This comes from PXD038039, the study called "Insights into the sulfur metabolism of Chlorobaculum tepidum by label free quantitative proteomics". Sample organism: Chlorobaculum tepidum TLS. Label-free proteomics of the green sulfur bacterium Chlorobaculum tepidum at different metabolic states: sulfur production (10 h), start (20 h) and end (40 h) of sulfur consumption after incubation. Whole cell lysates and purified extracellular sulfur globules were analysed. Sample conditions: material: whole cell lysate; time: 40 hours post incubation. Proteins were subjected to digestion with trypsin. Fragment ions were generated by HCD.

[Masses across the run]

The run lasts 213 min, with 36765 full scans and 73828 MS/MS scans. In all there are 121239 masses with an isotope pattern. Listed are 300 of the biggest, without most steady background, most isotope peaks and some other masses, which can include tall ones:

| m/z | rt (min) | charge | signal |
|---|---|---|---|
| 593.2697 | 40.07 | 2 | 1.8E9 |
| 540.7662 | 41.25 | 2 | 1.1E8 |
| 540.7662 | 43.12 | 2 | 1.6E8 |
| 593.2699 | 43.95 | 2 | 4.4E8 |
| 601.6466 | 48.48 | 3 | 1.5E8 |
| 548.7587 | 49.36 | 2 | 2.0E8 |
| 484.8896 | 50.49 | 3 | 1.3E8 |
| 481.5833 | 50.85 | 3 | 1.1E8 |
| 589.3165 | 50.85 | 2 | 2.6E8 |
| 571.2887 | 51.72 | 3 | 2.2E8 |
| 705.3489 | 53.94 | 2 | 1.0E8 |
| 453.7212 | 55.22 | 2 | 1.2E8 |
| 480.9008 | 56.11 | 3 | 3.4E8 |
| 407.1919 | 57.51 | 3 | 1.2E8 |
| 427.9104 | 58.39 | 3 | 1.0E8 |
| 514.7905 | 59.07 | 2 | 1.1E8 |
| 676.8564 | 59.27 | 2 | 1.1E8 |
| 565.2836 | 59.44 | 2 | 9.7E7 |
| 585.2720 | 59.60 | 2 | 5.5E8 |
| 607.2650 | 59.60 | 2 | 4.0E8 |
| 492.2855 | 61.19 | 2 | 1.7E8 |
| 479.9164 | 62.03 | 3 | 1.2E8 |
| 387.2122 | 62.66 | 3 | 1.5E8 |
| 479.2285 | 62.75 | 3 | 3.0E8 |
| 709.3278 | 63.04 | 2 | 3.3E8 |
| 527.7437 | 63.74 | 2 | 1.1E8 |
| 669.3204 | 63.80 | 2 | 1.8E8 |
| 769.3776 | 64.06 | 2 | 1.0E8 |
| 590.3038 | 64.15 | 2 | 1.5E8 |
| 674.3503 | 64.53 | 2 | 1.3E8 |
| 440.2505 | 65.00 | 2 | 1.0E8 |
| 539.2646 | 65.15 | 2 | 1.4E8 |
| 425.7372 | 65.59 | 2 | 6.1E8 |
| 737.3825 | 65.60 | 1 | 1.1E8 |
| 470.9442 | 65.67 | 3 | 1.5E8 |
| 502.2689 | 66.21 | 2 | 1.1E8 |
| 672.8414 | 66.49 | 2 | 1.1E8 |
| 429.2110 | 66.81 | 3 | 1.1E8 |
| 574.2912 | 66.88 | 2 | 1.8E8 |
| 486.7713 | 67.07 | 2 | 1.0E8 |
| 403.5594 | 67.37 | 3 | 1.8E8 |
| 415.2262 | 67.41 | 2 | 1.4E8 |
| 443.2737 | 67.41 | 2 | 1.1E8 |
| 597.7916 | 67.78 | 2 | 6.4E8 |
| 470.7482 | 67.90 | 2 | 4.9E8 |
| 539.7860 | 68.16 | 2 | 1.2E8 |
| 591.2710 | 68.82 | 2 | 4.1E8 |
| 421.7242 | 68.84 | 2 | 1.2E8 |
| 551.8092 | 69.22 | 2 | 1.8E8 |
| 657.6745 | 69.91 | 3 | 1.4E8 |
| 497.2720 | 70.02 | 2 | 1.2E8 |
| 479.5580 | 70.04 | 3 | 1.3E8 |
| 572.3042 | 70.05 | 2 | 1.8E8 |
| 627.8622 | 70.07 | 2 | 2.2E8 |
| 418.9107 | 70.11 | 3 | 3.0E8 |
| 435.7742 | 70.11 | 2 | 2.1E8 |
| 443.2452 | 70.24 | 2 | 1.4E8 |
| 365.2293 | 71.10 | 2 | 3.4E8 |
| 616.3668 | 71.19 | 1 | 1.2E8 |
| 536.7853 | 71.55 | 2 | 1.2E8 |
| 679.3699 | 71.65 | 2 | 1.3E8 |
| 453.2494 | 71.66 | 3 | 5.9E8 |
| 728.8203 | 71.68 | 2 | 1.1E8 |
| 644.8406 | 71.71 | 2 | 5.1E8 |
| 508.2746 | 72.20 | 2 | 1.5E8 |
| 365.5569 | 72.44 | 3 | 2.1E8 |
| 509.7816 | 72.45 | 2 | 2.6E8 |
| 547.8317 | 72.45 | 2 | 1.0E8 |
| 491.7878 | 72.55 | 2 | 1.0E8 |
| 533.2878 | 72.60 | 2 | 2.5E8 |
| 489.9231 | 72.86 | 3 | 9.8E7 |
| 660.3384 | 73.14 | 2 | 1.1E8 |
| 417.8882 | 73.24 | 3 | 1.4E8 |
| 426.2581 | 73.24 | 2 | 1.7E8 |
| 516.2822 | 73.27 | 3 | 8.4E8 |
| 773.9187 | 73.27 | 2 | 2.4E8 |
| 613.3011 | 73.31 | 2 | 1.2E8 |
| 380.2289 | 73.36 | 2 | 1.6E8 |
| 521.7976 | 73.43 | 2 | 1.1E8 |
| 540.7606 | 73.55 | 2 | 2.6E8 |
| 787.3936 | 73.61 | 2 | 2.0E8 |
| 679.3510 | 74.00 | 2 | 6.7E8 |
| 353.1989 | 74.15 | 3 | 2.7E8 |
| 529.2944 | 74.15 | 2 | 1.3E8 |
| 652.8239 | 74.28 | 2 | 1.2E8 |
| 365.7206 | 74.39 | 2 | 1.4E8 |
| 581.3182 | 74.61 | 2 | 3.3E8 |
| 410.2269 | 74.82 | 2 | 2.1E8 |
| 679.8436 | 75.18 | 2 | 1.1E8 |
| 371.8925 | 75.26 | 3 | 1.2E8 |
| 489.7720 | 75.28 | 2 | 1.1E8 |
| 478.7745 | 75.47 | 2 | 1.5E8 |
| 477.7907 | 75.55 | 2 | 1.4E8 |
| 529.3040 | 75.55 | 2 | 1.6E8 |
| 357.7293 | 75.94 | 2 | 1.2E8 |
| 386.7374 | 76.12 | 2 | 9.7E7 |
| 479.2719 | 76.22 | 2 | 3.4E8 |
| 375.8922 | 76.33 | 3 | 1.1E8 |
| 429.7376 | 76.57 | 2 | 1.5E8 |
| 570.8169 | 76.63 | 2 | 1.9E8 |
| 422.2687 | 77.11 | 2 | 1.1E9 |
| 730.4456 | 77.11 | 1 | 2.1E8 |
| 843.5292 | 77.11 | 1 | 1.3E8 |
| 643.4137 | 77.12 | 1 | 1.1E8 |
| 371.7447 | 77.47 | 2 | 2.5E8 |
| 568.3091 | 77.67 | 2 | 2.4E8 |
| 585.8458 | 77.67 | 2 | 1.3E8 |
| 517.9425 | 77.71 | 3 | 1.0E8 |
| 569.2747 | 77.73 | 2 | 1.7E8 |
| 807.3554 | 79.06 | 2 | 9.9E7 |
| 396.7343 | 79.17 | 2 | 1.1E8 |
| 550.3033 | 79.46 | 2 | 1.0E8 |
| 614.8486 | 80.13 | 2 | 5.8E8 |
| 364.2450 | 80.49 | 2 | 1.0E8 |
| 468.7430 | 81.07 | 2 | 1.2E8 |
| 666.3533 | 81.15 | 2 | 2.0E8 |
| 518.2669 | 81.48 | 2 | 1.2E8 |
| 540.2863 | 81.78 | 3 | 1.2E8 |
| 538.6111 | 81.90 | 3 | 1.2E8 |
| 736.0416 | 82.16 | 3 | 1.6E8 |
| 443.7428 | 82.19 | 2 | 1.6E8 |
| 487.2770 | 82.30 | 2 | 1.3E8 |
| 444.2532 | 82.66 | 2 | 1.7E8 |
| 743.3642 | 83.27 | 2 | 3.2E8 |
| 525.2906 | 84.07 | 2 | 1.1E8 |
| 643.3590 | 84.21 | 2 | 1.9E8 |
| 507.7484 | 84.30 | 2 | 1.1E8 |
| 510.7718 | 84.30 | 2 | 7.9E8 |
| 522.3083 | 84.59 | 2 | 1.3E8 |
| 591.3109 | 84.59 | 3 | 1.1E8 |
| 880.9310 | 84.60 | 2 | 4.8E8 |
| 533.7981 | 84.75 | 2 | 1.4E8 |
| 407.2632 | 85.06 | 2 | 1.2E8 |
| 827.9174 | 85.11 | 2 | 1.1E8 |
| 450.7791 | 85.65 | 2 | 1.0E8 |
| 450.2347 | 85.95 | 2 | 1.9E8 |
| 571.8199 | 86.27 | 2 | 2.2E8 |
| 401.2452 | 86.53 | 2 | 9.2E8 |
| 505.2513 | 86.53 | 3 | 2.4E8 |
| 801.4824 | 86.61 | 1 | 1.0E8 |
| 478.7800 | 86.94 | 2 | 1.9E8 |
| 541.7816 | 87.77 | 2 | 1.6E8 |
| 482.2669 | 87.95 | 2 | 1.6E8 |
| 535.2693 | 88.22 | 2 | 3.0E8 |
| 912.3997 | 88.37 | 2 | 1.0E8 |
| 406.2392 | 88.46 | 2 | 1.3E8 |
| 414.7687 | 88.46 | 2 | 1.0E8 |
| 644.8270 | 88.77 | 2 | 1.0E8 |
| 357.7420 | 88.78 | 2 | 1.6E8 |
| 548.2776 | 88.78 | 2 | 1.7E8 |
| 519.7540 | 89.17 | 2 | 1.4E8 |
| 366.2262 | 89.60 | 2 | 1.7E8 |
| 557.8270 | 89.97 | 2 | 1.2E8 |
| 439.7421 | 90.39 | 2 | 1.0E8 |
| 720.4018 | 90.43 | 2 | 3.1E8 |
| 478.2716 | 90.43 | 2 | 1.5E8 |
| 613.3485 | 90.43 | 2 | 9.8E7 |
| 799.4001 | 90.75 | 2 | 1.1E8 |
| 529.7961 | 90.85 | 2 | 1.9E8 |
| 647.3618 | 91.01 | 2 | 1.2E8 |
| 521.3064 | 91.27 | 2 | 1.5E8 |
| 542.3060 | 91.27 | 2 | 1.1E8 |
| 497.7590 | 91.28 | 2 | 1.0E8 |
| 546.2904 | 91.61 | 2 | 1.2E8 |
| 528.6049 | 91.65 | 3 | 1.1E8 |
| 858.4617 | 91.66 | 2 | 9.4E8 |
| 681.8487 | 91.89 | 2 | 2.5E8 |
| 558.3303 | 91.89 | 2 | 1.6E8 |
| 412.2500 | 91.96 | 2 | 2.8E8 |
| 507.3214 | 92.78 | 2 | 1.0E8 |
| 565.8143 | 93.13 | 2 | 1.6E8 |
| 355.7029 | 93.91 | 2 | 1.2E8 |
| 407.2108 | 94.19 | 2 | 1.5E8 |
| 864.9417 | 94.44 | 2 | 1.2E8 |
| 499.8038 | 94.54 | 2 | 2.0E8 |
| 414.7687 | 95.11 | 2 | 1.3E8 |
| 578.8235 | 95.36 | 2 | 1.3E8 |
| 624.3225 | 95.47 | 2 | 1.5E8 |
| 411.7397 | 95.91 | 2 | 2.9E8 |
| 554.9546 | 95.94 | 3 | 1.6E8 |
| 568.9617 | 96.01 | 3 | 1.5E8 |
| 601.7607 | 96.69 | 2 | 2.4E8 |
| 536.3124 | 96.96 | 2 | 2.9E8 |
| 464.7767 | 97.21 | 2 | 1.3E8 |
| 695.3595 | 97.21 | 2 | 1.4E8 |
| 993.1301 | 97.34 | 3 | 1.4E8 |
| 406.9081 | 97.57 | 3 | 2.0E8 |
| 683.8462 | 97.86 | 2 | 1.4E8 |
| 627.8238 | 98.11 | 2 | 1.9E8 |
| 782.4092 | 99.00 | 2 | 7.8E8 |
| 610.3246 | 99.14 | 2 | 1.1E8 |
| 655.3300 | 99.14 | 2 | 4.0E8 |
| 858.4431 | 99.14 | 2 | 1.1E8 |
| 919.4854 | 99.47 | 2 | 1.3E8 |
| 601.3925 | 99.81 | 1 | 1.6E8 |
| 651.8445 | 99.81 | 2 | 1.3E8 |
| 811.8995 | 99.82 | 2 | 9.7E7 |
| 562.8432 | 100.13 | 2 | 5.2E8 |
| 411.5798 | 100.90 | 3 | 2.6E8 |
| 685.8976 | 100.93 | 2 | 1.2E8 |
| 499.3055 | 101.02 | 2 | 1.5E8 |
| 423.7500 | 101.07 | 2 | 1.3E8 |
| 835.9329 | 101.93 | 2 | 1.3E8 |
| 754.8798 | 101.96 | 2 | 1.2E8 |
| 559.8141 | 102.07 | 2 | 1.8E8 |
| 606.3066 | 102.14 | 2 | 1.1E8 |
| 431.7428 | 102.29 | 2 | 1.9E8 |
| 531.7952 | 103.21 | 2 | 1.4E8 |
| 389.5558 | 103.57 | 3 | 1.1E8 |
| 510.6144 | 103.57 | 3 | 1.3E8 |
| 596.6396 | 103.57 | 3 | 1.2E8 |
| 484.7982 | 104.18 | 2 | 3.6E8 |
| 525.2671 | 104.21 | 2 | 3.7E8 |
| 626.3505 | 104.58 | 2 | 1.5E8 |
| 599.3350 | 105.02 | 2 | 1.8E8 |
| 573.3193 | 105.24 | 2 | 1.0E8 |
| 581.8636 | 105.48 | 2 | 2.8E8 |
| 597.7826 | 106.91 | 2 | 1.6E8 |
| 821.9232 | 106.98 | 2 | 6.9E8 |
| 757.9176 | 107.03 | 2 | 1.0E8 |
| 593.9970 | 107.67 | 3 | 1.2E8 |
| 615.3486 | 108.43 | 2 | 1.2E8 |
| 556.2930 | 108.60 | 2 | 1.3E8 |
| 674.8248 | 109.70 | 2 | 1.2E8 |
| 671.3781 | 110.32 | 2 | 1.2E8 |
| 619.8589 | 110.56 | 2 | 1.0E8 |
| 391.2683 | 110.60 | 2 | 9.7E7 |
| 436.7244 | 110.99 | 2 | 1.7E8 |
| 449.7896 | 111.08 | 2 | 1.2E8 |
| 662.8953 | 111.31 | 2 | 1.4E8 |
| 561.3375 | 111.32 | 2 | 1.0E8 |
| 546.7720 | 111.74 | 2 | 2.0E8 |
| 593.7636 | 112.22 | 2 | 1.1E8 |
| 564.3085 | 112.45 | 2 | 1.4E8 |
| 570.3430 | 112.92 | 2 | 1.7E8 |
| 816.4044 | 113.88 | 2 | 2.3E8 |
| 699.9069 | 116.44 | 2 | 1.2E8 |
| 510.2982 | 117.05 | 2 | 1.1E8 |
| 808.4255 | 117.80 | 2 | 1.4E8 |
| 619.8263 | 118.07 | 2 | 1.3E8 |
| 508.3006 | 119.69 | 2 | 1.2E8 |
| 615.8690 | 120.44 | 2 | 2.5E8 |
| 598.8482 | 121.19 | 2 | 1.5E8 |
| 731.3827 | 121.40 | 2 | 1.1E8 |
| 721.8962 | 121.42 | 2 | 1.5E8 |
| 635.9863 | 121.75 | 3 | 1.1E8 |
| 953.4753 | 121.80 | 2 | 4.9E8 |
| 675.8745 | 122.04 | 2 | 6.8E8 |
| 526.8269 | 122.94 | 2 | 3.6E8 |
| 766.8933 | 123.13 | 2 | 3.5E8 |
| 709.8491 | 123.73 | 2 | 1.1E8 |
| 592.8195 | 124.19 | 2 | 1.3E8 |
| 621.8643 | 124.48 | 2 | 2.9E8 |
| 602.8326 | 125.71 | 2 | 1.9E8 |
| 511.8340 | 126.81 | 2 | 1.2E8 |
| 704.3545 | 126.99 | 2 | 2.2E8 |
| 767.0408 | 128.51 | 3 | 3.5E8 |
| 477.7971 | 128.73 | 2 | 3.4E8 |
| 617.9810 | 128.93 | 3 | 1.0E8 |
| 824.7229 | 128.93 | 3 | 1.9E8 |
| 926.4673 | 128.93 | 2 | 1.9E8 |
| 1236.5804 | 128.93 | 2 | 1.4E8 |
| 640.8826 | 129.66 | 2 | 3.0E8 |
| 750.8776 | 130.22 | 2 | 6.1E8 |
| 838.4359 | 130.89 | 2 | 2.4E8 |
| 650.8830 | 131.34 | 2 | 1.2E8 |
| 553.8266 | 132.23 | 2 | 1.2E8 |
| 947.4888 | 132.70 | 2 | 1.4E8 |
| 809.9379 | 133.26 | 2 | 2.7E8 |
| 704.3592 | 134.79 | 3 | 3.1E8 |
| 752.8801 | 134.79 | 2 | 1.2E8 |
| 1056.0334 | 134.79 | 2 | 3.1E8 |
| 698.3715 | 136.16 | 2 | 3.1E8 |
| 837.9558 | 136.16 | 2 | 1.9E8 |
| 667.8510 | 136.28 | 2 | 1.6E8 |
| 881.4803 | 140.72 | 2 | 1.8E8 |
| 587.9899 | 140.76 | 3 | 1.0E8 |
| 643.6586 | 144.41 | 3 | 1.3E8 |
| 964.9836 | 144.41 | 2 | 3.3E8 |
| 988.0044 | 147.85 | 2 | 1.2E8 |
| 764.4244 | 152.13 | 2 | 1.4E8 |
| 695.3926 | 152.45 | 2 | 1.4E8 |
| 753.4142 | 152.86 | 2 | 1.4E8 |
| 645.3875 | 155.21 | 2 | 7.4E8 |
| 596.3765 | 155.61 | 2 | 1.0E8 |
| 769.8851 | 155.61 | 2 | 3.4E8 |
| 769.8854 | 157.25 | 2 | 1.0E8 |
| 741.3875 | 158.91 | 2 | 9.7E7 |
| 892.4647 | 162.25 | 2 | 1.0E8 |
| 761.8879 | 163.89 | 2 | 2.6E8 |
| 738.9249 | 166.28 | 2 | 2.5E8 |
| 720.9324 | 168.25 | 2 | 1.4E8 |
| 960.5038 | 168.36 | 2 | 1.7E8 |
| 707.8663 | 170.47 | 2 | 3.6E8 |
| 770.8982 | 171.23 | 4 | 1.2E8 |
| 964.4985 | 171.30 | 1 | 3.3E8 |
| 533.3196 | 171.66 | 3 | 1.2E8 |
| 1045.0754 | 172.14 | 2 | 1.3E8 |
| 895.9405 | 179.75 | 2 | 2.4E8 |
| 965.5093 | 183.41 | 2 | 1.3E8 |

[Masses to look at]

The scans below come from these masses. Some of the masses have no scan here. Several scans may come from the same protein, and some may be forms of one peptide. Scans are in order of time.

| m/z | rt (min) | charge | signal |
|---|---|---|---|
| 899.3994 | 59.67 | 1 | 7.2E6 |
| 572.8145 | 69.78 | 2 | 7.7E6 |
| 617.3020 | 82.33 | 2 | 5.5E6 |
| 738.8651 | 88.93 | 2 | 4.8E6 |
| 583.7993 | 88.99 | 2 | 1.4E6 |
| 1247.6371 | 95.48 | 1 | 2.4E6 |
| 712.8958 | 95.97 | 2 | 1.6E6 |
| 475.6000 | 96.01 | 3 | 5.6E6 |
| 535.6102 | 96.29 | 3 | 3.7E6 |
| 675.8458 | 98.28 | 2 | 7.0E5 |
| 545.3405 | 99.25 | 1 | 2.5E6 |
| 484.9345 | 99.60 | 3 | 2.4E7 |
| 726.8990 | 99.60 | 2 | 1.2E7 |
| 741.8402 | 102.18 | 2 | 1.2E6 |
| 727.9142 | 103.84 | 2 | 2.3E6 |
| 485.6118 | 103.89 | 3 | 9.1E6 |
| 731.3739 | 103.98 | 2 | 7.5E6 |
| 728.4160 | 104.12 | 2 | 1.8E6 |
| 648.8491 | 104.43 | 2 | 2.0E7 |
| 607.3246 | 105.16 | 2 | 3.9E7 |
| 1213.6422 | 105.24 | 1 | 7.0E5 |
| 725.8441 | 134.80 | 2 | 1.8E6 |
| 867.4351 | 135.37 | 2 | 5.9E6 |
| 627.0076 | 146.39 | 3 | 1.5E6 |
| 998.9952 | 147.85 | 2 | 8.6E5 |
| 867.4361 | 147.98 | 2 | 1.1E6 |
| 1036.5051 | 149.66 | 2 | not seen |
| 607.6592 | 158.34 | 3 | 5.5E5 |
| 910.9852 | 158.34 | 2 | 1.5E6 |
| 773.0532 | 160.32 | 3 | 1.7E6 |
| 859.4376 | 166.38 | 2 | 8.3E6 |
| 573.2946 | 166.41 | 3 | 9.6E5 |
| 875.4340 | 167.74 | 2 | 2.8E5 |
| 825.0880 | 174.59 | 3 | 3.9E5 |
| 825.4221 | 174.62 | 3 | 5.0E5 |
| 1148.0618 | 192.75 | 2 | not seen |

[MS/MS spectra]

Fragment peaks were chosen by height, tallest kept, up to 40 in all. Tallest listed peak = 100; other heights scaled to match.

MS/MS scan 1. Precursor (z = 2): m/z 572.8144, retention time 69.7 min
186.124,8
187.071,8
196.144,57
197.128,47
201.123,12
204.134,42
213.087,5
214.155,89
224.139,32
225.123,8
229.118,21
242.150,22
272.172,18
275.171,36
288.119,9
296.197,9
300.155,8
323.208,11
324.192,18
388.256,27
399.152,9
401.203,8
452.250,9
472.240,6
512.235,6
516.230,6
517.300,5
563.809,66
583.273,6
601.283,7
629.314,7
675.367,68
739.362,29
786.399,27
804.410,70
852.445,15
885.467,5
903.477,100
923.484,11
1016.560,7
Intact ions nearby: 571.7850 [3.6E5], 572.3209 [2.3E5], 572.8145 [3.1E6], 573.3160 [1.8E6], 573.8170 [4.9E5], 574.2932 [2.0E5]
Ions assigned:
| m/z | ion |
|---|---|
| 186.124 | y2-H2O |
| 187.071 | int. GE |
| 201.123 | int. VE-CO |
| 204.134 | y2 |
| 214.155 | a2 |
| 224.139 | b2-H2O |
| 225.123 | b2-NH3 |
| 229.118 | int. VE |
| 242.150 | b2 |
| 275.171 | y3 |
| 288.119 | int. ETG |
| 300.155 | int. GEL |
| 323.208 | b3-H2O |
| 324.192 | b3-NH3 |
| 388.256 | y4 |
| 401.203 | int. TGEL |
| 517.300 | y5 |
| 563.809 | parent-H2O 2+ |
| 675.367 | y7 |
| 739.362 | b7-H2O |
| 786.399 | y8-H2O |
| 804.410 | y8 |
| 852.445 | b8-H2O |
| 885.467 | y9-H2O |
| 903.477 | y9 |
| 923.484 | b9-H2O |
| 1016.560 | y10 |
Assignment: QIVETGELAGK
Certainty: near certain, 99%
Not ruled out: none in contention
From: Methyltransferase type 12 (CT1637, Q8KBZ3)

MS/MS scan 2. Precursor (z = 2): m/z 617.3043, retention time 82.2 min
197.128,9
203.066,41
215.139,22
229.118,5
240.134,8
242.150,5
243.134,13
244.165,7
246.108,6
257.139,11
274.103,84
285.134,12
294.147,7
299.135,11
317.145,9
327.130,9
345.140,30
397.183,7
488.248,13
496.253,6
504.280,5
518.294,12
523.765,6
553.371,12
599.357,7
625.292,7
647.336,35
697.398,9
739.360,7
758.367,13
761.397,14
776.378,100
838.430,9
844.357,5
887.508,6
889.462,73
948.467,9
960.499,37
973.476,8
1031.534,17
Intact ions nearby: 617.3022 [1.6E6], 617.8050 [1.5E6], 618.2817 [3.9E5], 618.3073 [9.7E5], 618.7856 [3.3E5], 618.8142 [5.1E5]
Ions assigned:
| m/z | ion |
|---|---|
| 197.128 | int. LT-H2O |
| 203.066 | b2 |
| 215.139 | int. LT |
| 243.134 | int. IE |
| 246.108 | a3 |
| 274.103 | b3 |
| 317.145 | a4 |
| 327.130 | b4-H2O |
| 345.140 | b4 |
| 518.294 | y4 |
| 647.336 | y5 |
| 758.367 | y6-H2O |
| 776.378 | y6 |
| 889.462 | y7 |
| 960.499 | y8 |
| 1031.534 | y9 |
Assignment: SDAAIEEELTR
Certainty: near certain, 99%
Not ruled out: none in contention
From: Methyltransferase type 12 (CT1637, Q8KBZ3)

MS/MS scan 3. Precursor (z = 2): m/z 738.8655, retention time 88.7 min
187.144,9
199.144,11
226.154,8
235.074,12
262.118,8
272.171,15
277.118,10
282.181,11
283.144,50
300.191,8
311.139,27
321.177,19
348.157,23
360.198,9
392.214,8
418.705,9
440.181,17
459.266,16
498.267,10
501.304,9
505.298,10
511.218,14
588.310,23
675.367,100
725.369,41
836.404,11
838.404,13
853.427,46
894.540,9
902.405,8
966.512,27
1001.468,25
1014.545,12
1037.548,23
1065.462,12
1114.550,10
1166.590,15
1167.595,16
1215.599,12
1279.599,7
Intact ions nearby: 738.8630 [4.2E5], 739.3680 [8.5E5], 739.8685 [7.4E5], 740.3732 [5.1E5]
Ions assigned:
| m/z | ion |
|---|---|
| 277.118 | int. FE |
| 283.144 | a2 |
| 311.139 | b2 |
| 348.157 | int. FEA |
| 360.198 | y3 |
| 418.705 | y7-NH3 2+ |
| 440.181 | b3 |
| 459.266 | y4 |
| 511.218 | b4 |
| 588.310 | y5 |
| 725.369 | y6 |
| 836.404 | y7-NH3 |
| 853.427 | y7 |
| 966.512 | y8 |
| 1037.548 | y9 |
| 1166.590 | y10 |
| 1167.595 | y10 isotope |
Assignment: YFEAIQHEVNAR
Certainty: near certain, 99%
Not ruled out: none in contention
From: Pyruvate flavodoxin/ferrodoxin oxidoreductase (nifJ, Q8KC02)
Likely also present: VVTLYEQM[Oxidation]PEPR (2+, m/z 739.37): b2 199.144, y2 272.171, b3 300.191, y4 498.267, y7 902.405, y8 1065.462, y10 1279.599

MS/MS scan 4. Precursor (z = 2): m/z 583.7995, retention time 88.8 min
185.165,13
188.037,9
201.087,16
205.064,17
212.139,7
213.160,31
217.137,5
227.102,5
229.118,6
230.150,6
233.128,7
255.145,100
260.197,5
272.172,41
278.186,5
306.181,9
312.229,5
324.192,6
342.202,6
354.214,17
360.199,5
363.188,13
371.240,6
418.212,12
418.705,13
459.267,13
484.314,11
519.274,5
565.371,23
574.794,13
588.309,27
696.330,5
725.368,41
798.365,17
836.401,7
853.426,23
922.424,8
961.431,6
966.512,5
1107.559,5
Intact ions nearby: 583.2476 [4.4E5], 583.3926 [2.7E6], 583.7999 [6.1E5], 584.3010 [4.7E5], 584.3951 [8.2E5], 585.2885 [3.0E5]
Against scan 3, this peptide measures about 310.13 Da lighter. The peaks in common include scan 3's y3, y4, y5, y6, y7 and y8. Moved by the same mass: scan 3's b4 to 201.087 (b2 here).
Ions assigned:
| m/z | ion |
|---|---|
| 201.087 | b2 |
| 360.199 | y3 |
| 363.188 | y6 2+ |
| 418.212 | y7-H2O 2+ |
| 418.705 | y7-NH3 2+ |
| 459.267 | y4 |
| 519.274 | y9 2+ |
| 574.794 | parent-H2O 2+ |
| 588.309 | y5 |
| 725.368 | y6 |
| 836.401 | y7-NH3 |
| 853.426 | y7 |
| 966.512 | y8 |
Assignment: EAIQHEVNAR
Certainty: near certain, 99%
Not ruled out: none in contention
From: Pyruvate flavodoxin/ferrodoxin oxidoreductase (nifJ, Q8KC02)

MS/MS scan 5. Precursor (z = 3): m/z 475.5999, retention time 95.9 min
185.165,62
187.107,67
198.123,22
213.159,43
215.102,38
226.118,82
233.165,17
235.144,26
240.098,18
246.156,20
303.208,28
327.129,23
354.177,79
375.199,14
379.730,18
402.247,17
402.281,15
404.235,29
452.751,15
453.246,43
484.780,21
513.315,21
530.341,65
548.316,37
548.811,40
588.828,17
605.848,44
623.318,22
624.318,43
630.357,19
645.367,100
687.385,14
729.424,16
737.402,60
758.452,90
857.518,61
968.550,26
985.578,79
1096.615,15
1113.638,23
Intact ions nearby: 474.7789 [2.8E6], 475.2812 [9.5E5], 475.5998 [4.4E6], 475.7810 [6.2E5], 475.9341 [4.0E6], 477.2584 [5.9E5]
Ions assigned:
| m/z | ion |
|---|---|
| 185.165 | int. VI-CO |
| 187.107 | a2 |
| 198.123 | int. PQ-CO |
| 213.159 | int. VI |
| 215.102 | b2 |
| 226.118 | int. PQ |
| 354.177 | int. PQQ |
| 379.730 | y6 2+ |
| 402.281 | y3 |
| 404.235 | y10 3+ |
| 453.246 | int. PQQV |
| 484.780 | y8-NH3 2+ |
| 513.315 | y4-NH3 |
| 530.341 | y4 |
| 548.316 | y9-H2O 2+ |
| 548.811 | y9-NH3 2+ |
| 605.848 | y10 2+ |
| 645.367 | y5 |
| 758.452 | y6 |
| 857.518 | y7 |
| 968.550 | y8-NH3 |
| 985.578 | y8 |
| 1096.615 | y9-NH3 |
| 1113.638 | y9 |
Assignment: VDPQQVIDQVRK
Certainty: near certain, 99%
Not ruled out: none in contention
From: NADH-quinone oxidoreductase subunit B (nuoB, Q8KEC2)

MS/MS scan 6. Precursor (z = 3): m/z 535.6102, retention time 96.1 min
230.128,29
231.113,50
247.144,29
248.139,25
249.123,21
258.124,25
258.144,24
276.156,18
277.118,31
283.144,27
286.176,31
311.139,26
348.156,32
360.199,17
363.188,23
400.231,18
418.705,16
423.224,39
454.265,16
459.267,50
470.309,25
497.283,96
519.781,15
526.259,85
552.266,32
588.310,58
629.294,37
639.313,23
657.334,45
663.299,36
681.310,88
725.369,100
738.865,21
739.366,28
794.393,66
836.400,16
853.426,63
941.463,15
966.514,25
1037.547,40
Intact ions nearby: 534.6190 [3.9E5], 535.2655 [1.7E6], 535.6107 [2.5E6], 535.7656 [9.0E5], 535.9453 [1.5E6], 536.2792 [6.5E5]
Against scan 3, this peptide measures about 128.09 Da heavier. Recurring here: that scan's y3, y4, y5, y6, y7, y8 and y9. Shifted by that mass: that scan's b4 to 639.313 (b5 here).
Ions assigned:
| m/z | ion |
|---|---|
| 348.156 | int. FEA |
| 360.199 | y3 |
| 363.188 | y6 2+ |
| 418.705 | y7-NH3 2+ |
| 459.267 | y4 |
| 588.310 | y5 |
| 639.313 | b5 |
| 657.334 | y11 2+ |
| 725.369 | y6 |
| 738.865 | y12 2+ |
| 739.366 | y12 2+ isotope |
| 836.400 | y7-NH3 |
| 853.426 | y7 |
| 966.514 | y8 |
| 1037.547 | y9 |
Assignment: KYFEAIQHEVNAR
Certainty: near certain, 99%
Not ruled out: none in contention
From: Pyruvate flavodoxin/ferrodoxin oxidoreductase (nifJ, Q8KC02)
Likely also present: QFIEEFEK (2+, m/z 535.26): y2 276.156, y3 423.224, y4 552.266, y5 681.310, y6 794.393, y7 941.463

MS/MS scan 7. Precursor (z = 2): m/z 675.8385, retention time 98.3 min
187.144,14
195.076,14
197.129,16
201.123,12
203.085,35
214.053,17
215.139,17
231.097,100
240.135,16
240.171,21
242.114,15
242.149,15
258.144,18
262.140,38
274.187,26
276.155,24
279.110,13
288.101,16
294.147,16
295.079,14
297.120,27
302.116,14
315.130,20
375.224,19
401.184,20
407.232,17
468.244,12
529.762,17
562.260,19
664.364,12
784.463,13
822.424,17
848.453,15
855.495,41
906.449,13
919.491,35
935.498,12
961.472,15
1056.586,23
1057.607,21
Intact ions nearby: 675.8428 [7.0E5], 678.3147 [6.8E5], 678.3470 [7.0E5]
Ions assigned:
| m/z | ion |
|---|---|
| 262.140 | y2 |
| 295.079 | b2 |
| 375.224 | y3 |
| 1056.586 | y10 |
Assignment: M[Oxidation]M[Oxidation]PIAADITLDK
Certainty: very likely, 90%
Not ruled out: none in contention
From: Probable dual-specificity RNA methyltransferase RlmN (rlmN, Q8KD71)

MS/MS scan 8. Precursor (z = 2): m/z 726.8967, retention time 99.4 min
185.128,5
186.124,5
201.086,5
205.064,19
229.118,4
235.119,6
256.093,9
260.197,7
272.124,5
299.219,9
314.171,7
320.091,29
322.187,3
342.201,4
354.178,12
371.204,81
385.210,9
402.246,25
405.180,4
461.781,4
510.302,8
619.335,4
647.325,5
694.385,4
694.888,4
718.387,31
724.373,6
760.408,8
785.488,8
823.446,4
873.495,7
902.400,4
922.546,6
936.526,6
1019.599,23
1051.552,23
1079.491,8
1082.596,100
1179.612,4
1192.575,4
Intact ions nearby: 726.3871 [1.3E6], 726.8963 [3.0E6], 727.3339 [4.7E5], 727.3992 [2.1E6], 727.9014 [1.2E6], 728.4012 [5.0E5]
Ions assigned:
| m/z | ion |
|---|---|
| 229.118 | int. ID |
| 354.178 | b3-NH3 |
| 371.204 | b3 |
| 402.246 | y3 |
| 718.387 | parent-NH3 2+ |
| 724.373 | b6 |
| 823.446 | b7 |
| 936.526 | b8 |
| 1051.552 | b9 |
| 1082.596 | y9 |
| 1179.612 | b10 |
Assignment: RVDPQQVIDQVR
Certainty: near certain, 99%
Not ruled out: none in contention
From: NADH-quinone oxidoreductase subunit B (nuoB, Q8KEC2)

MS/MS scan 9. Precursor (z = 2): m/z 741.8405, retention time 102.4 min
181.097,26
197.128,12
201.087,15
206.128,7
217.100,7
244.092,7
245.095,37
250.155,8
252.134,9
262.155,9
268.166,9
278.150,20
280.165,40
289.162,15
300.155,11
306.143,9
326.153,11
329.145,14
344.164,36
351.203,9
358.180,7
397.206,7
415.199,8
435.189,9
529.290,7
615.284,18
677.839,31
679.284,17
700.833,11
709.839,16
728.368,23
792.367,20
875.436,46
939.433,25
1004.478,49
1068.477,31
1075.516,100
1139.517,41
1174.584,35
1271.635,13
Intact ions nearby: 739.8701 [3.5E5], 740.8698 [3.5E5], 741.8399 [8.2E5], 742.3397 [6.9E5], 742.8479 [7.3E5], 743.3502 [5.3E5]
Ions assigned:
| m/z | ion |
|---|---|
| 181.097 | b2-CH4SO |
| 217.100 | a2 |
| 245.095 | b2 |
| 268.166 | int. PVA |
| 280.165 | b3-CH4SO |
| 289.162 | y2 |
| 300.155 | int. VAE |
| 326.153 | b3-H2O |
| 344.164 | b3 |
| 351.203 | b4-CH4SO |
| 397.206 | int. PVAE |
| 415.199 | b4 |
| 615.284 | y5-CH4SO |
| 679.284 | y5 |
| 709.839 | parent-CH4SO 2+ |
| 728.368 | y6-CH4SO |
| 792.367 | y6 |
| 875.436 | y7-CH4SO |
| 939.433 | y7 |
| 1004.478 | y8-CH4SO |
| 1068.477 | y8 |
| 1075.516 | y9-CH4SO |
| 1139.517 | y9 |
| 1174.584 | y10-CH4SO |
| 1271.635 | y11-CH4SO |
Assignment: M[Oxidation]PVAEFLNM[Oxidation]ENR
Certainty: near certain, 99%
Not ruled out: none in contention
From: Pyruvate flavodoxin/ferrodoxin oxidoreductase (nifJ, Q8KC02)

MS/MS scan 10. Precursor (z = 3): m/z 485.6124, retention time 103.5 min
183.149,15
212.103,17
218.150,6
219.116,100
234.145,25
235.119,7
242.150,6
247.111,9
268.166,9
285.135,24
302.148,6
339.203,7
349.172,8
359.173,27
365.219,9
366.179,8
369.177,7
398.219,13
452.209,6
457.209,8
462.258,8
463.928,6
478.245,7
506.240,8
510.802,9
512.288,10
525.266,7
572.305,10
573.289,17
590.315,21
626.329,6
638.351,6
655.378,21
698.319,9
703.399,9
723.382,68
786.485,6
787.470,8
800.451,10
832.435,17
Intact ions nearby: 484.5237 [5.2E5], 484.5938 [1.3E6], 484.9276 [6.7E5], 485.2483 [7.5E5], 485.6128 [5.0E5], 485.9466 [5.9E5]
Ions assigned:
| m/z | ion |
|---|---|
| 234.145 | y2 |
| 339.203 | int. PLQ |
| 349.172 | y3 |
| 462.258 | y4 |
| 572.305 | y5-H2O |
| 573.289 | y5-NH3 |
| 590.315 | y5 |
| 638.351 | b6-NH3 |
| 655.378 | b6 |
| 703.399 | y6 |
| 800.451 | y7 |
Assignment: LKEGLNPLQLDSK
Certainty: near certain, 99%
Not ruled out: none in contention
From: Pyruvate flavodoxin/ferrodoxin oxidoreductase (nifJ, Q8KC02)
Likely also present: M[Oxidation]VPNFFAK (2+, m/z 485.25): y2 218.150, b2 247.111, y3 365.219, y4 512.288, y5 626.329, y6 723.382

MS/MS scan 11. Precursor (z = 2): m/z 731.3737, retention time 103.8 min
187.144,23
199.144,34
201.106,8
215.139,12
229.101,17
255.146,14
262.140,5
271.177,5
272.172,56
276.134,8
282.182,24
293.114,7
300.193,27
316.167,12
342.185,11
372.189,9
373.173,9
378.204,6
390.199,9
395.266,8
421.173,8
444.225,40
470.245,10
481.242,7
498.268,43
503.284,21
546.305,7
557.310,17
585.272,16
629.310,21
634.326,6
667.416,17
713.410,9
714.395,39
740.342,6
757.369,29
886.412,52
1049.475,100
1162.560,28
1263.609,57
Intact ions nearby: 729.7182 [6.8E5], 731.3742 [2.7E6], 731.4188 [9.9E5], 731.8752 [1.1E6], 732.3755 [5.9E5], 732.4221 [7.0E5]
Ions assigned:
| m/z | ion |
|---|---|
| 187.144 | int. TL-CO |
| 199.144 | b2 |
| 201.106 | int. MP-CO |
| 215.139 | int. TL |
| 229.101 | int. MP |
| 255.146 | y2-NH3 |
| 272.172 | y2 |
| 282.182 | b3-H2O |
| 293.114 | int. YE |
| 300.193 | b3 |
| 378.204 | int. TLY |
| 395.266 | b4-H2O |
| 421.173 | int. YEQ |
| 481.242 | y4-NH3 |
| 498.268 | y4 |
| 629.310 | y5 |
| 740.342 | y6-NH3 |
| 757.369 | y6 |
| 886.412 | y7 |
| 1049.475 | y8 |
| 1162.560 | y9 |
| 1263.609 | y10 |
Assignment: VVTLYEQMPEPR
Certainty: near certain, 99%
Not ruled out: none in contention
From: NADH-quinone oxidoreductase subunit B (nuoB, Q8KEC2)

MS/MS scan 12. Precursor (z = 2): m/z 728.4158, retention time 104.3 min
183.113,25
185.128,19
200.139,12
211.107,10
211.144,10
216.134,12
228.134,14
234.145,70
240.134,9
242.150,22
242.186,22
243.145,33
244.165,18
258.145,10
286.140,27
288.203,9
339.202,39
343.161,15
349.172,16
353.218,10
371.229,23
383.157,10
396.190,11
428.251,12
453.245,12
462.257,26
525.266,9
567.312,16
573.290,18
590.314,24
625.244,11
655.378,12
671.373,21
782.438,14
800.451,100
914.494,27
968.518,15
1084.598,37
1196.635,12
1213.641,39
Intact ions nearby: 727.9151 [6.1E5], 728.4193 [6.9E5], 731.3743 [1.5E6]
Ions assigned:
| m/z | ion |
|---|---|
| 200.139 | int. LN-CO |
| 211.144 | int. PL |
| 216.134 | y2-H2O |
| 228.134 | int. LN |
| 234.145 | y2 |
| 240.134 | int. KE-H2O |
| 242.150 | int. LQ |
| 242.186 | b2 |
| 258.145 | int. KE |
| 339.202 | int. PLQ |
| 349.172 | y3 |
| 353.218 | b3-H2O |
| 371.229 | b3 |
| 428.251 | b4 |
| 453.245 | int. NPLQ |
| 462.257 | y4 |
| 567.312 | int. PLQLD |
| 573.290 | y5-NH3 |
| 590.314 | y5 |
| 655.378 | b6 |
| 671.373 | y12 2+ |
| 782.438 | y7-H2O |
| 800.451 | y7 |
| 914.494 | y8 |
| 1084.598 | y10 |
| 1213.641 | y11 |
Assignment: LKEGLNPLQLDSK selected as M+1
Certainty: near certain, 99%
Not ruled out: none in contention
From: Pyruvate flavodoxin/ferrodoxin oxidoreductase (nifJ, Q8KC02)

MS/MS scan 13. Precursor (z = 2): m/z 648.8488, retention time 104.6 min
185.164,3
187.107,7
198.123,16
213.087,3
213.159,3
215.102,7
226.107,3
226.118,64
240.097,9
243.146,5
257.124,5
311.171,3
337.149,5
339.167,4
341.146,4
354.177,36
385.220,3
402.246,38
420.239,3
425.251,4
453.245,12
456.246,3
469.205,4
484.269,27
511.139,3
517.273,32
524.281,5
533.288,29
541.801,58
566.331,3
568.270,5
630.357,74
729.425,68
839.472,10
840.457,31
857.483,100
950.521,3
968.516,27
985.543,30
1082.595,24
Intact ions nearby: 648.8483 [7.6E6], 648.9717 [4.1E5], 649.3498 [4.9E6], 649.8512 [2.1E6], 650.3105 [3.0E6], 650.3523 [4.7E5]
Against scan 5, the neutral mass is about 128.09 Da lighter. Shared peaks include scan 5's b2. Shifted by that mass: scan 5's y4 to 402.246 (y3 here), y5 to 517.273 (y4 here), y6 to 630.357 (y5 here), y7 to 729.425 (y6 here), y8 to 857.483 (y7 here).
Ions assigned:
| m/z | ion |
|---|---|
| 185.164 | int. VI-CO |
| 187.107 | a2 |
| 198.123 | int. PQ-CO |
| 213.087 | int. DP |
| 213.159 | int. VI |
| 215.102 | b2 |
| 226.118 | int. PQ |
| 257.124 | int. QQ |
| 341.146 | int. DPQ |
| 354.177 | int. PQQ |
| 385.220 | y3-NH3 |
| 402.246 | y3 |
| 420.239 | y7-H2O 2+ |
| 453.245 | int. PQQV |
| 456.246 | int. QVID |
| 469.205 | int. DPQQ |
| 484.269 | y8-H2O 2+ |
| 517.273 | y4 |
| 533.288 | y9-NH3 2+ |
| 541.801 | y9 2+ |
| 566.331 | int. PQQVI |
| 568.270 | b5 |
| 630.357 | y5 |
| 729.425 | y6 |
| 839.472 | y7-H2O |
| 840.457 | y7-NH3 |
| 857.483 | y7 |
| 968.516 | y8-NH3 |
| 985.543 | y8 |
| 1082.595 | y9 |
Assignment: VDPQQVIDQVR
Certainty: near certain, 99%
Not ruled out: none in contention
From: NADH-quinone oxidoreductase subunit B (nuoB, Q8KEC2)

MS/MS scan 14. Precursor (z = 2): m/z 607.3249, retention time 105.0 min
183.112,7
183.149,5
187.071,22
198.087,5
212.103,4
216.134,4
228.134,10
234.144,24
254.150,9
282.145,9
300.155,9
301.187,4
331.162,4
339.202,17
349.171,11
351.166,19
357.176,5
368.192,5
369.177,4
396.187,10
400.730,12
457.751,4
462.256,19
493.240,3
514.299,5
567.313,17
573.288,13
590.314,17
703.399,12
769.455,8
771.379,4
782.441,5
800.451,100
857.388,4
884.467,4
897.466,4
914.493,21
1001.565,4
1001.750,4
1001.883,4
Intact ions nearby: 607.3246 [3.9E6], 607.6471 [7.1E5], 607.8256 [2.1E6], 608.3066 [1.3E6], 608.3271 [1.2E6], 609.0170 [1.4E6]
Against scan 10, the neutral mass is about 241.18 Da lighter. Recurring here: that scan's y2, y3, y4, y5, y6 and y7.
Ions assigned:
| m/z | ion |
|---|---|
| 187.071 | b2 |
| 212.103 | int. NP |
| 216.134 | y2-H2O |
| 228.134 | int. LN |
| 234.144 | y2 |
| 282.145 | b3-H2O |
| 300.155 | b3 |
| 331.162 | y3-H2O |
| 339.202 | int. PLQ |
| 349.171 | y3 |
| 357.176 | int. QLD |
| 396.187 | b4-H2O |
| 400.730 | y7 2+ |
| 457.751 | y8 2+ |
| 462.256 | y4 |
| 493.240 | b5-H2O |
| 567.313 | int. PLQLD |
| 573.288 | y5-NH3 |
| 590.314 | y5 |
| 703.399 | y6 |
| 782.441 | y7-H2O |
| 800.451 | y7 |
| 897.466 | y8-NH3 |
| 914.493 | y8 |
Assignment: EGLNPLQLDSK
Certainty: near certain, 99%
Not ruled out: none in contention
From: Pyruvate flavodoxin/ferrodoxin oxidoreductase (nifJ, Q8KC02)

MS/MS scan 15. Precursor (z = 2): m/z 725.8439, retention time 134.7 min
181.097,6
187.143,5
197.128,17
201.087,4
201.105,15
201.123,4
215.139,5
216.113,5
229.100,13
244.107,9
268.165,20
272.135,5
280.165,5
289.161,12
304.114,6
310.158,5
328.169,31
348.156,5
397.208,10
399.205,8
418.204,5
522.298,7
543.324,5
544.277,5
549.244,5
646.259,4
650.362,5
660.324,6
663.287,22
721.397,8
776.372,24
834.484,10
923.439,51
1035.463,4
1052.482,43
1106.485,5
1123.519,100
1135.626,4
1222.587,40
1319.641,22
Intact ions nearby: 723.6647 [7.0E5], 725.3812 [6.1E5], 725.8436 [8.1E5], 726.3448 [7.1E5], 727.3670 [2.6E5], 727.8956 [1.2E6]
Ions assigned:
| m/z | ion |
|---|---|
| 197.128 | int. PV |
| 201.087 | int. AE |
| 201.105 | a2 |
| 229.100 | b2 |
| 268.165 | int. PVA |
| 272.135 | y2-NH3 |
| 289.161 | y2 |
| 310.158 | b3-H2O |
| 328.169 | b3 |
| 348.156 | int. AEF |
| 397.208 | int. PVAE |
| 399.205 | b4 |
| 418.204 | y3 |
| 544.277 | int. PVAEF |
| 549.244 | y4 |
| 646.259 | y5-NH3 |
| 660.324 | y11 2+ |
| 663.287 | y5 |
| 776.372 | y6 |
| 923.439 | y7 |
| 1035.463 | y8-NH3 |
| 1052.482 | y8 |
| 1106.485 | y9-NH3 |
| 1123.519 | y9 |
| 1222.587 | y10 |
| 1319.641 | y11 |
Assignment: MPVAEFLNMENR
Certainty: near certain, 99%
Not ruled out: none in contention
From: Pyruvate flavodoxin/ferrodoxin oxidoreductase (nifJ, Q8KC02)

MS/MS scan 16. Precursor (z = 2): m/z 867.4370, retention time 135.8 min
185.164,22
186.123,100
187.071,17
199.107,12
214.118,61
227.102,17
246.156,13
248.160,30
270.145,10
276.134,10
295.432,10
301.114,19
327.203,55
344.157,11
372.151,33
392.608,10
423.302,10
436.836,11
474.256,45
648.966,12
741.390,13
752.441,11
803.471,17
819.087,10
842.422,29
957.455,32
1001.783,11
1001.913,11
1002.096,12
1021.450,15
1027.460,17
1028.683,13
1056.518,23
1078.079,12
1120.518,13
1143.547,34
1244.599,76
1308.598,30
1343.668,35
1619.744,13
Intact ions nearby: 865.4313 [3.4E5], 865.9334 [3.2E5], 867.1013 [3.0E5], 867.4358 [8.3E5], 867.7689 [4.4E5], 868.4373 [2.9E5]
Ions assigned:
| m/z | ion |
|---|---|
| 186.123 | a2 |
| 214.118 | b2 |
| 246.156 | y2 |
| 327.203 | b3 |
| 842.422 | y7-CH4SO |
| 957.455 | y8-CH4SO |
| 1021.450 | y8 |
| 1056.518 | y9-CH4SO |
| 1120.518 | y9 |
| 1143.547 | y10-CH4SO |
| 1244.599 | y11-CH4SO |
| 1308.598 | y11 |
| 1343.668 | y12-CH4SO |
Assignment: NVLVTSVDNVM[Oxidation]NWAR
Certainty: very likely, 90%
Not ruled out: none in contention
From: NADH-quinone oxidoreductase subunit B (nuoB, Q8KEC2)

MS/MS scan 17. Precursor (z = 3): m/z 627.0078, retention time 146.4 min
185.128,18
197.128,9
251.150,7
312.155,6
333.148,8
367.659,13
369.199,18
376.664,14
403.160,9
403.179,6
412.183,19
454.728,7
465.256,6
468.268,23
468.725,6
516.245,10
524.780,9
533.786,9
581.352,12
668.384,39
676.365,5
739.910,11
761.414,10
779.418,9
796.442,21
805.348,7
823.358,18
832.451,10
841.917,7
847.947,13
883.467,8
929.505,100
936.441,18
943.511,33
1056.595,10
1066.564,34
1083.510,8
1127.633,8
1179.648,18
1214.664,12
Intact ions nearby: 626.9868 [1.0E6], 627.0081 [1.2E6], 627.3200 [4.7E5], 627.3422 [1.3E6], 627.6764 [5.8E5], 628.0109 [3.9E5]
Ions assigned:
| m/z | ion |
|---|---|
| 185.128 | b2 |
| 251.150 | int. IH |
| 403.160 | int. SEW |
| 465.256 | y9 2+ |
| 516.245 | int. SEWI |
| 524.780 | y10-H2O 2+ |
| 533.786 | y10 2+ |
| 739.910 | y13 2+ |
| 761.414 | y7 |
| 779.418 | b15-H2O 2+ |
| 832.451 | y8 |
| 847.947 | y15 2+ |
| 883.467 | y16 2+ |
| 929.505 | y9 |
| 1066.564 | y10 |
| 1179.648 | y11 |
Assignment: LASEWIIHPASLVGTER
Certainty: near certain, 99%
Not ruled out: none in contention
From: Probable dual-specificity RNA methyltransferase RlmN (rlmN, Q8KD71)

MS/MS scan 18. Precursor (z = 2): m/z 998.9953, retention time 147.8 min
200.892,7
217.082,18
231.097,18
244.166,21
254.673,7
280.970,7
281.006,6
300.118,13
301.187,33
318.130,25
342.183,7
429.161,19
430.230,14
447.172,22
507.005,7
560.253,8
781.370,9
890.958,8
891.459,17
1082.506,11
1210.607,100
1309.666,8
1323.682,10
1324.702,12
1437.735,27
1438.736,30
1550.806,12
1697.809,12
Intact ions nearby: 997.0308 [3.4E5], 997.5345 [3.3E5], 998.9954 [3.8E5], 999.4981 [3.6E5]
Ions assigned:
| m/z | ion |
|---|---|
| 781.370 | y6 |
| 891.459 | y16 2+ |
| 1210.607 | y11 |
| 1309.666 | y12 |
Assignment: QSDLMIVAGTVTMKM[Oxidation]AER
Certainty: long shot, 30%
Not ruled out: QSDLMIVAGTVTM[Oxidation]KMAER [long shot, 25%]
The peaks do not settle the modification site.
From: NADH-quinone oxidoreductase subunit B (nuoB, Q8KEC2), if the peptide is right

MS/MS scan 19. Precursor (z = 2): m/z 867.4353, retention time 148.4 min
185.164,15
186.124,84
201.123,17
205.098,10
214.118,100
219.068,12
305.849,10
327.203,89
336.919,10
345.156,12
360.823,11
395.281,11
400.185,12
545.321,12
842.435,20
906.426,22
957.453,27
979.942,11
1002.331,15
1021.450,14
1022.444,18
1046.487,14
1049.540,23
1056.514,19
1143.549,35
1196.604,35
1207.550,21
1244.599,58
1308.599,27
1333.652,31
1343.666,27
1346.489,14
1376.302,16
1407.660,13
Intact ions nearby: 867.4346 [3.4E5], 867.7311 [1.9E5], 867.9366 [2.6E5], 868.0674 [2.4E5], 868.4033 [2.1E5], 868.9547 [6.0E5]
The same precursor as scan 16, but 13 min later. The peaks in common include that scan's b2, b3, y8 and y11.
Ions assigned:
| m/z | ion |
|---|---|
| 186.124 | a2 |
| 201.123 | int. VT |
| 214.118 | b2 |
| 327.203 | b3 |
| 906.426 | y7 |
| 957.453 | y8-CH4SO |
| 1021.450 | y8 |
| 1056.514 | y9-CH4SO |
| 1143.549 | y10-CH4SO |
| 1207.550 | y10 |
| 1244.599 | y11-CH4SO |
| 1308.599 | y11 |
| 1343.666 | y12-CH4SO |
| 1407.660 | y12 |
Assignment: NVLVTSVDNVM[Oxidation]NWAR
Certainty: very likely, 90%
Not ruled out: none in contention
From: NADH-quinone oxidoreductase subunit B (nuoB, Q8KEC2)

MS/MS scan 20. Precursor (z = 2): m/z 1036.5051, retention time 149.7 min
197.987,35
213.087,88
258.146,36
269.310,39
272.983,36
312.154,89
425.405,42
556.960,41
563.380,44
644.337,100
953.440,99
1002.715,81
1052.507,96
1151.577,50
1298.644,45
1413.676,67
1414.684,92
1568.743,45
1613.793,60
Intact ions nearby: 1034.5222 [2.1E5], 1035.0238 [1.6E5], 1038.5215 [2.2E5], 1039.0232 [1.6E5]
Ions assigned: none
Assignment: none found

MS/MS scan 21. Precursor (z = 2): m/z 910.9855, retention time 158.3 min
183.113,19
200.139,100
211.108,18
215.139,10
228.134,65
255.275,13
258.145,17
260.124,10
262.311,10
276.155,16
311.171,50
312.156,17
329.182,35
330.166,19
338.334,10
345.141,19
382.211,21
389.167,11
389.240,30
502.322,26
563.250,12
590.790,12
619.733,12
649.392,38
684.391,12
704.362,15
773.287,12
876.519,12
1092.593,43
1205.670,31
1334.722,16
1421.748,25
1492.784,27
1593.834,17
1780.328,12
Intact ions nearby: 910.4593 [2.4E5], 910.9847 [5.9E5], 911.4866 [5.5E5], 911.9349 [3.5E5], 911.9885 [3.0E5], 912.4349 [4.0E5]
Ions assigned:
| m/z | ion |
|---|---|
| 200.139 | a2 |
| 211.108 | b2-NH3 |
| 215.139 | int. LT |
| 228.134 | b2 |
| 258.145 | y2-H2O |
| 260.124 | int. TAS |
| 276.155 | y2 |
| 311.171 | b3-H2O |
| 312.156 | b3-NH3 |
| 329.182 | b3 |
| 330.166 | int. SEI |
| 345.141 | int. TDQ |
| 382.211 | b4-H2O |
| 389.167 | int. TASE |
| 389.240 | y3 |
| 502.322 | y4 |
| 649.392 | y5 |
| 876.519 | y7 |
| 1092.593 | y9 |
| 1205.670 | y10 |
| 1334.722 | y11 |
| 1421.748 | y12 |
| 1492.784 | y13 |
| 1593.834 | y14 |
Assignment: NLTASEITDQVFLLEK
Certainty: near certain, 99%
Not ruled out: none in contention
From: Probable dual-specificity RNA methyltransferase RlmN (rlmN, Q8KD71)

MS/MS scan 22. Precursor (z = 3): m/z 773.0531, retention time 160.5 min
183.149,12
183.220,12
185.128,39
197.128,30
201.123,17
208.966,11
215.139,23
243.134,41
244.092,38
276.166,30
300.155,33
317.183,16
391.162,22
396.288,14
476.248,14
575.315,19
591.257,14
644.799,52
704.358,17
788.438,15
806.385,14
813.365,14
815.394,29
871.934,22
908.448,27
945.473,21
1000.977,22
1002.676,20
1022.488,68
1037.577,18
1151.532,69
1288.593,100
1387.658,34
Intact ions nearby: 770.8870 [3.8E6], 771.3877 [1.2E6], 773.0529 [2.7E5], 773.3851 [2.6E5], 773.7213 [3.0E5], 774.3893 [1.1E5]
Ions assigned:
| m/z | ion |
|---|---|
| 185.128 | b2 |
| 215.139 | int. LE-CO |
| 243.134 | int. LE |
| 244.092 | int. DQ |
| 276.166 | y2 |
| 300.155 | b3 |
| 391.162 | int. DQF |
| 476.248 | y4 |
| 575.315 | y5 |
| 644.799 | y11 2+ |
| 704.358 | y6 |
| 806.385 | y14-H2O 2+ |
| 815.394 | y14 2+ |
| 908.448 | y8 |
| 945.473 | y16 2+ |
| 1022.488 | y9 |
| 1151.532 | y10 |
| 1288.593 | y11 |
| 1387.658 | y12 |
Assignment: LADQFLELVHENGFEVAETR
Certainty: near certain, 99%
Not ruled out: none in contention
From: Methyltransferase type 12 (CT1637, Q8KBZ3)

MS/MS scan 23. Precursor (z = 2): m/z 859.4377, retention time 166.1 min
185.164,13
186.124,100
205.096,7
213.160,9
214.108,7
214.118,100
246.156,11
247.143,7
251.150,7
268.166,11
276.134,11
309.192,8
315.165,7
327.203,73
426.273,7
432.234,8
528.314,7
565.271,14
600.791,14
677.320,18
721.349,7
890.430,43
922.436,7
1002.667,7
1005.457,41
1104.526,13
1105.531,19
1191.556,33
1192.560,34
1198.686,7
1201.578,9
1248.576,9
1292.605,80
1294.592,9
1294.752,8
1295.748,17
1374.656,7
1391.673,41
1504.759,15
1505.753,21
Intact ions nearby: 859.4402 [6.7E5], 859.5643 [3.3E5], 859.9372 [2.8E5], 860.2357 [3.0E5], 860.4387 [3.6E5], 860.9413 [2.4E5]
Relative to scan 19, this peptide measures about 16.00 Da lighter. The peaks in common include that scan's b2 and b3. Moved by the same mass: that scan's y7 to 890.430, y8 to 1005.457, y10 to 1191.556, y11 to 1292.605, y12 to 1391.673.
Ions assigned:
| m/z | ion |
|---|---|
| 185.164 | int. VL-CO |
| 186.124 | a2 |
| 213.160 | int. VL |
| 214.118 | b2 |
| 246.156 | y2 |
| 309.192 | b3-H2O |
| 327.203 | b3 |
| 426.273 | b4 |
| 432.234 | y3 |
| 677.320 | y5 |
| 890.430 | y7 |
| 1005.457 | y8 |
| 1104.526 | y9 |
| 1191.556 | y10 |
| 1192.560 | y10 isotope |
| 1292.605 | y11 |
| 1374.656 | y12-NH3 |
| 1391.673 | y12 |
| 1504.759 | y13 |
| 1505.753 | y13 isotope |
Assignment: NVLVTSVDNVMNWAR
Certainty: near certain, 99%
Not ruled out: none in contention
From: NADH-quinone oxidoreductase subunit B (nuoB, Q8KEC2)

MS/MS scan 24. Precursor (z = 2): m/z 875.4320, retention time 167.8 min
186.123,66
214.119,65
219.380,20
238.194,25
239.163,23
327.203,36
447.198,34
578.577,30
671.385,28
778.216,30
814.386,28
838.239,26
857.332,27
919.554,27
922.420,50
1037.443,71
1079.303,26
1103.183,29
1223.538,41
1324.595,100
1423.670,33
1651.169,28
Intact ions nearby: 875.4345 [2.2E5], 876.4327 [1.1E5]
Ions assigned:
| m/z | ion |
|---|---|
| 186.123 | a2 |
| 214.119 | b2 |
| 327.203 | b3 |
| 447.198 | y3-NH3 |
| 922.420 | y7 |
| 1037.443 | y8 |
| 1223.538 | y10 |
| 1324.595 | y11 |
| 1423.670 | y12 |
Assignment: NVLVTSVDNVMNW[Dioxidation]AR
Certainty: long shot, 30%
Not ruled out: NVLVTSVDNVM[Dioxidation]NWAR [long shot, 10%]
The peaks do not settle the modification site.
From: NADH-quinone oxidoreductase subunit B (nuoB, Q8KEC2), if the peptide is right

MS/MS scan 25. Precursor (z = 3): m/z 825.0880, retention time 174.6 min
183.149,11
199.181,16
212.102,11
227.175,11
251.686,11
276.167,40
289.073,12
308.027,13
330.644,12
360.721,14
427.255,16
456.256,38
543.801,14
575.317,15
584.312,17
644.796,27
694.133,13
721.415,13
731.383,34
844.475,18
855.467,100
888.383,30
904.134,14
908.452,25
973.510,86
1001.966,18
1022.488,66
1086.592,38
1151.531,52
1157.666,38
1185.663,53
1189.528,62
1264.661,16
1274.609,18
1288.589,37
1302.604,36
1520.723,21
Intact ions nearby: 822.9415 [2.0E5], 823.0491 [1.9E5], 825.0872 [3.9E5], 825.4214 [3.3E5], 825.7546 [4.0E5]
Relative to scan 22, this peptide measures about 156.10 Da heavier. The peaks in common include scan 22's y2, y5, y8, y9, y10, y11 and y11 2+. Moved by the same mass: scan 22's b3 to 456.256 (b4 here).
Ions assigned:
| m/z | ion |
|---|---|
| 276.167 | y2 |
| 456.256 | b4 |
| 543.801 | b9 2+ |
| 575.317 | y5 |
| 584.312 | b5 |
| 644.796 | y11 2+ |
| 731.383 | b6 |
| 844.475 | b7 |
| 908.452 | y8 |
| 973.510 | b8 |
| 1022.488 | y9 |
| 1086.592 | b9 |
| 1151.531 | y10 |
| 1157.666 | a10 |
| 1185.663 | b10 |
| 1288.589 | y11 |
Assignment: RLADQFLELVHENGFEVAETR
Certainty: near certain, 99%
Not ruled out: none in contention
From: Methyltransferase type 12 (CT1637, Q8KBZ3)

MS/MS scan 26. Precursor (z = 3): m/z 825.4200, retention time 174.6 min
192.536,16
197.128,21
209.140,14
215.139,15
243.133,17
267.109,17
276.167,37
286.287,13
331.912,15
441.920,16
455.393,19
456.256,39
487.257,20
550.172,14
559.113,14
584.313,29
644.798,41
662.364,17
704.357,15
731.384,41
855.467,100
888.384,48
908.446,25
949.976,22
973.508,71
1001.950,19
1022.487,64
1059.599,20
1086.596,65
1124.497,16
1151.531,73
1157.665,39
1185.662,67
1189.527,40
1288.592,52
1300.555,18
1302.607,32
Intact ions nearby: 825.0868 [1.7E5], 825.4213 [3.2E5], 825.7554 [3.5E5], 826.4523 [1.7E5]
Ions assigned:
| m/z | ion |
|---|---|
| 215.139 | int. LE-CO |
| 243.133 | int. LE |
| 267.109 | int. HE |
| 276.167 | y2 |
| 456.256 | b4 |
| 487.257 | b8 2+ |
| 584.313 | b5 |
| 644.798 | y11 2+ |
| 704.357 | y6 |
| 731.384 | b6 |
| 908.446 | y8 |
| 949.976 | b16 2+ |
| 973.508 | b8 |
| 1022.487 | y9 |
| 1086.596 | b9 |
| 1151.531 | y10 |
| 1157.665 | a10 |
| 1185.662 | b10 |
| 1288.592 | y11 |
Assignment: RLADQFLELVHENGFEVAETR selected as M+1
Certainty: near certain, 99%
Not ruled out: none in contention
From: Methyltransferase type 12 (CT1637, Q8KBZ3)

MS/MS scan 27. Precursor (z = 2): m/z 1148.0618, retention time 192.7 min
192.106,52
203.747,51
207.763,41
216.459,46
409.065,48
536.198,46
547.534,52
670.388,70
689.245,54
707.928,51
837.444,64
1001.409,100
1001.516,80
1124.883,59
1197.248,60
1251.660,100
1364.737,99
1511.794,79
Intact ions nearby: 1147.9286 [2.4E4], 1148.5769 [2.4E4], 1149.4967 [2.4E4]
Ions assigned:
| m/z | ion |
|---|---|
| 536.198 | b5 |
| 837.444 | y7 |
| 1251.660 | y11 |
| 1364.737 | y12 |
| 1511.794 | y13 |
Assignment: FGESDFTFLSVLDSYALLDR
Certainty: very likely, 90%
Not ruled out: none in contention
From: Methyltransferase type 12 (CT1637, Q8KBZ3)

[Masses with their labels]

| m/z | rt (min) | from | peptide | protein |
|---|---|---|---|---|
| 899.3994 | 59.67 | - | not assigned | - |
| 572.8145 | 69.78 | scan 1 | QIVETGELAGK | Methyltransferase type 12 (Q8KBZ3) |
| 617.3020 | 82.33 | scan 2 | SDAAIEEELTR | Methyltransferase type 12 (Q8KBZ3) |
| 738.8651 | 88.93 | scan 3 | YFEAIQHEVNAR | nifJ |
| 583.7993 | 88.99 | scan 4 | EAIQHEVNAR | nifJ |
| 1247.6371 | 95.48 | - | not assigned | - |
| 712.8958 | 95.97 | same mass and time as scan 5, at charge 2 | VDPQQVIDQVRK | nuoB |
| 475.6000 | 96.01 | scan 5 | VDPQQVIDQVRK | nuoB |
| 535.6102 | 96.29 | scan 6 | KYFEAIQHEVNAR | nifJ |
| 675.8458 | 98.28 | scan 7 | M[Oxidation]M[Oxidation]PIAADITLDK | rlmN |
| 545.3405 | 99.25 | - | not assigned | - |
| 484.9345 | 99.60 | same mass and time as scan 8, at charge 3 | RVDPQQVIDQVR | nuoB |
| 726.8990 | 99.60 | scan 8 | RVDPQQVIDQVR | nuoB |
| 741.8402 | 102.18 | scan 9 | M[Oxidation]PVAEFLNM[Oxidation]ENR | nifJ |
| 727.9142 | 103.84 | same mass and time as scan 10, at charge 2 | LKEGLNPLQLDSK | nifJ |
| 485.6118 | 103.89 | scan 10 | LKEGLNPLQLDSK | nifJ |
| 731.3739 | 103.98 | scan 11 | VVTLYEQMPEPR | nuoB |
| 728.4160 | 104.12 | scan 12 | LKEGLNPLQLDSK selected as M+1 | nifJ |
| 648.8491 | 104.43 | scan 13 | VDPQQVIDQVR | nuoB |
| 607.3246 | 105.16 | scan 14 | EGLNPLQLDSK | nifJ |
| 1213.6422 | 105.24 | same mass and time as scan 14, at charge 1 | EGLNPLQLDSK | nifJ |
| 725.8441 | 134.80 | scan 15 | MPVAEFLNMENR | nifJ |
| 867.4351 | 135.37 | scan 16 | NVLVTSVDNVM[Oxidation]NWAR | nuoB |
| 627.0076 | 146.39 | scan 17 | LASEWIIHPASLVGTER | rlmN |
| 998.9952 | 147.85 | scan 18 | QSDLMIVAGTVTMKM[Oxidation]AER (only a guess) | nuoB, if the peptide is right |
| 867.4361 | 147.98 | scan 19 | NVLVTSVDNVM[Oxidation]NWAR | nuoB |
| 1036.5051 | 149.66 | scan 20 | not assigned | - |
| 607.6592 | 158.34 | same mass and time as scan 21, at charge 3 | NLTASEITDQVFLLEK | rlmN |
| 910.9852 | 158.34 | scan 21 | NLTASEITDQVFLLEK | rlmN |
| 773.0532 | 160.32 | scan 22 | LADQFLELVHENGFEVAETR | Methyltransferase type 12 (Q8KBZ3) |
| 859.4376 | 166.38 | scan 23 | NVLVTSVDNVMNWAR | nuoB |
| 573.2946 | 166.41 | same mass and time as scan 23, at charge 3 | NVLVTSVDNVMNWAR | nuoB |
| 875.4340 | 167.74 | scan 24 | NVLVTSVDNVMNW[Dioxidation]AR (only a guess) | nuoB, if the peptide is right |
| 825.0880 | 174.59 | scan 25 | RLADQFLELVHENGFEVAETR | Methyltransferase type 12 (Q8KBZ3) |
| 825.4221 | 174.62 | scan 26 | RLADQFLELVHENGFEVAETR selected as M+1 | Methyltransferase type 12 (Q8KBZ3) |
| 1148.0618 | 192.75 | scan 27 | FGESDFTFLSVLDSYALLDR | Methyltransferase type 12 (Q8KBZ3) |

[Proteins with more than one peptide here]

- Scans 1, 2, 22, 25, 26 and 27: 5 peptides of Methyltransferase type 12 (CT1637, Q8KBZ3). These scans cover residues 14-24, 42-61, 89-99 and 202-222 of its 244 residues.
- Scans 3, 4, 6, 9, 10, 12, 14 and 15: 6 peptides of Pyruvate flavodoxin/ferrodoxin oxidoreductase (nifJ, Q8KC02). These scans cover residues 1116-1128, 1132-1143 and 1157-1169 of its 1185 residues.
- Scans 5, 8, 11, 13, 16, 19 and 23: 5 peptides of NADH-quinone oxidoreductase subunit B (nuoB, Q8KEC2). These scans cover residues 12-26, 85-96 and 173-185 of its 189 residues. Scans 18 and 24 may belong here too.
- Scans 7, 17 and 21: 3 peptides of Probable dual-specificity RNA methyltransferase RlmN (rlmN, Q8KD71). These scans cover residues 76-92, 156-171 and 258-269 of its 374 residues.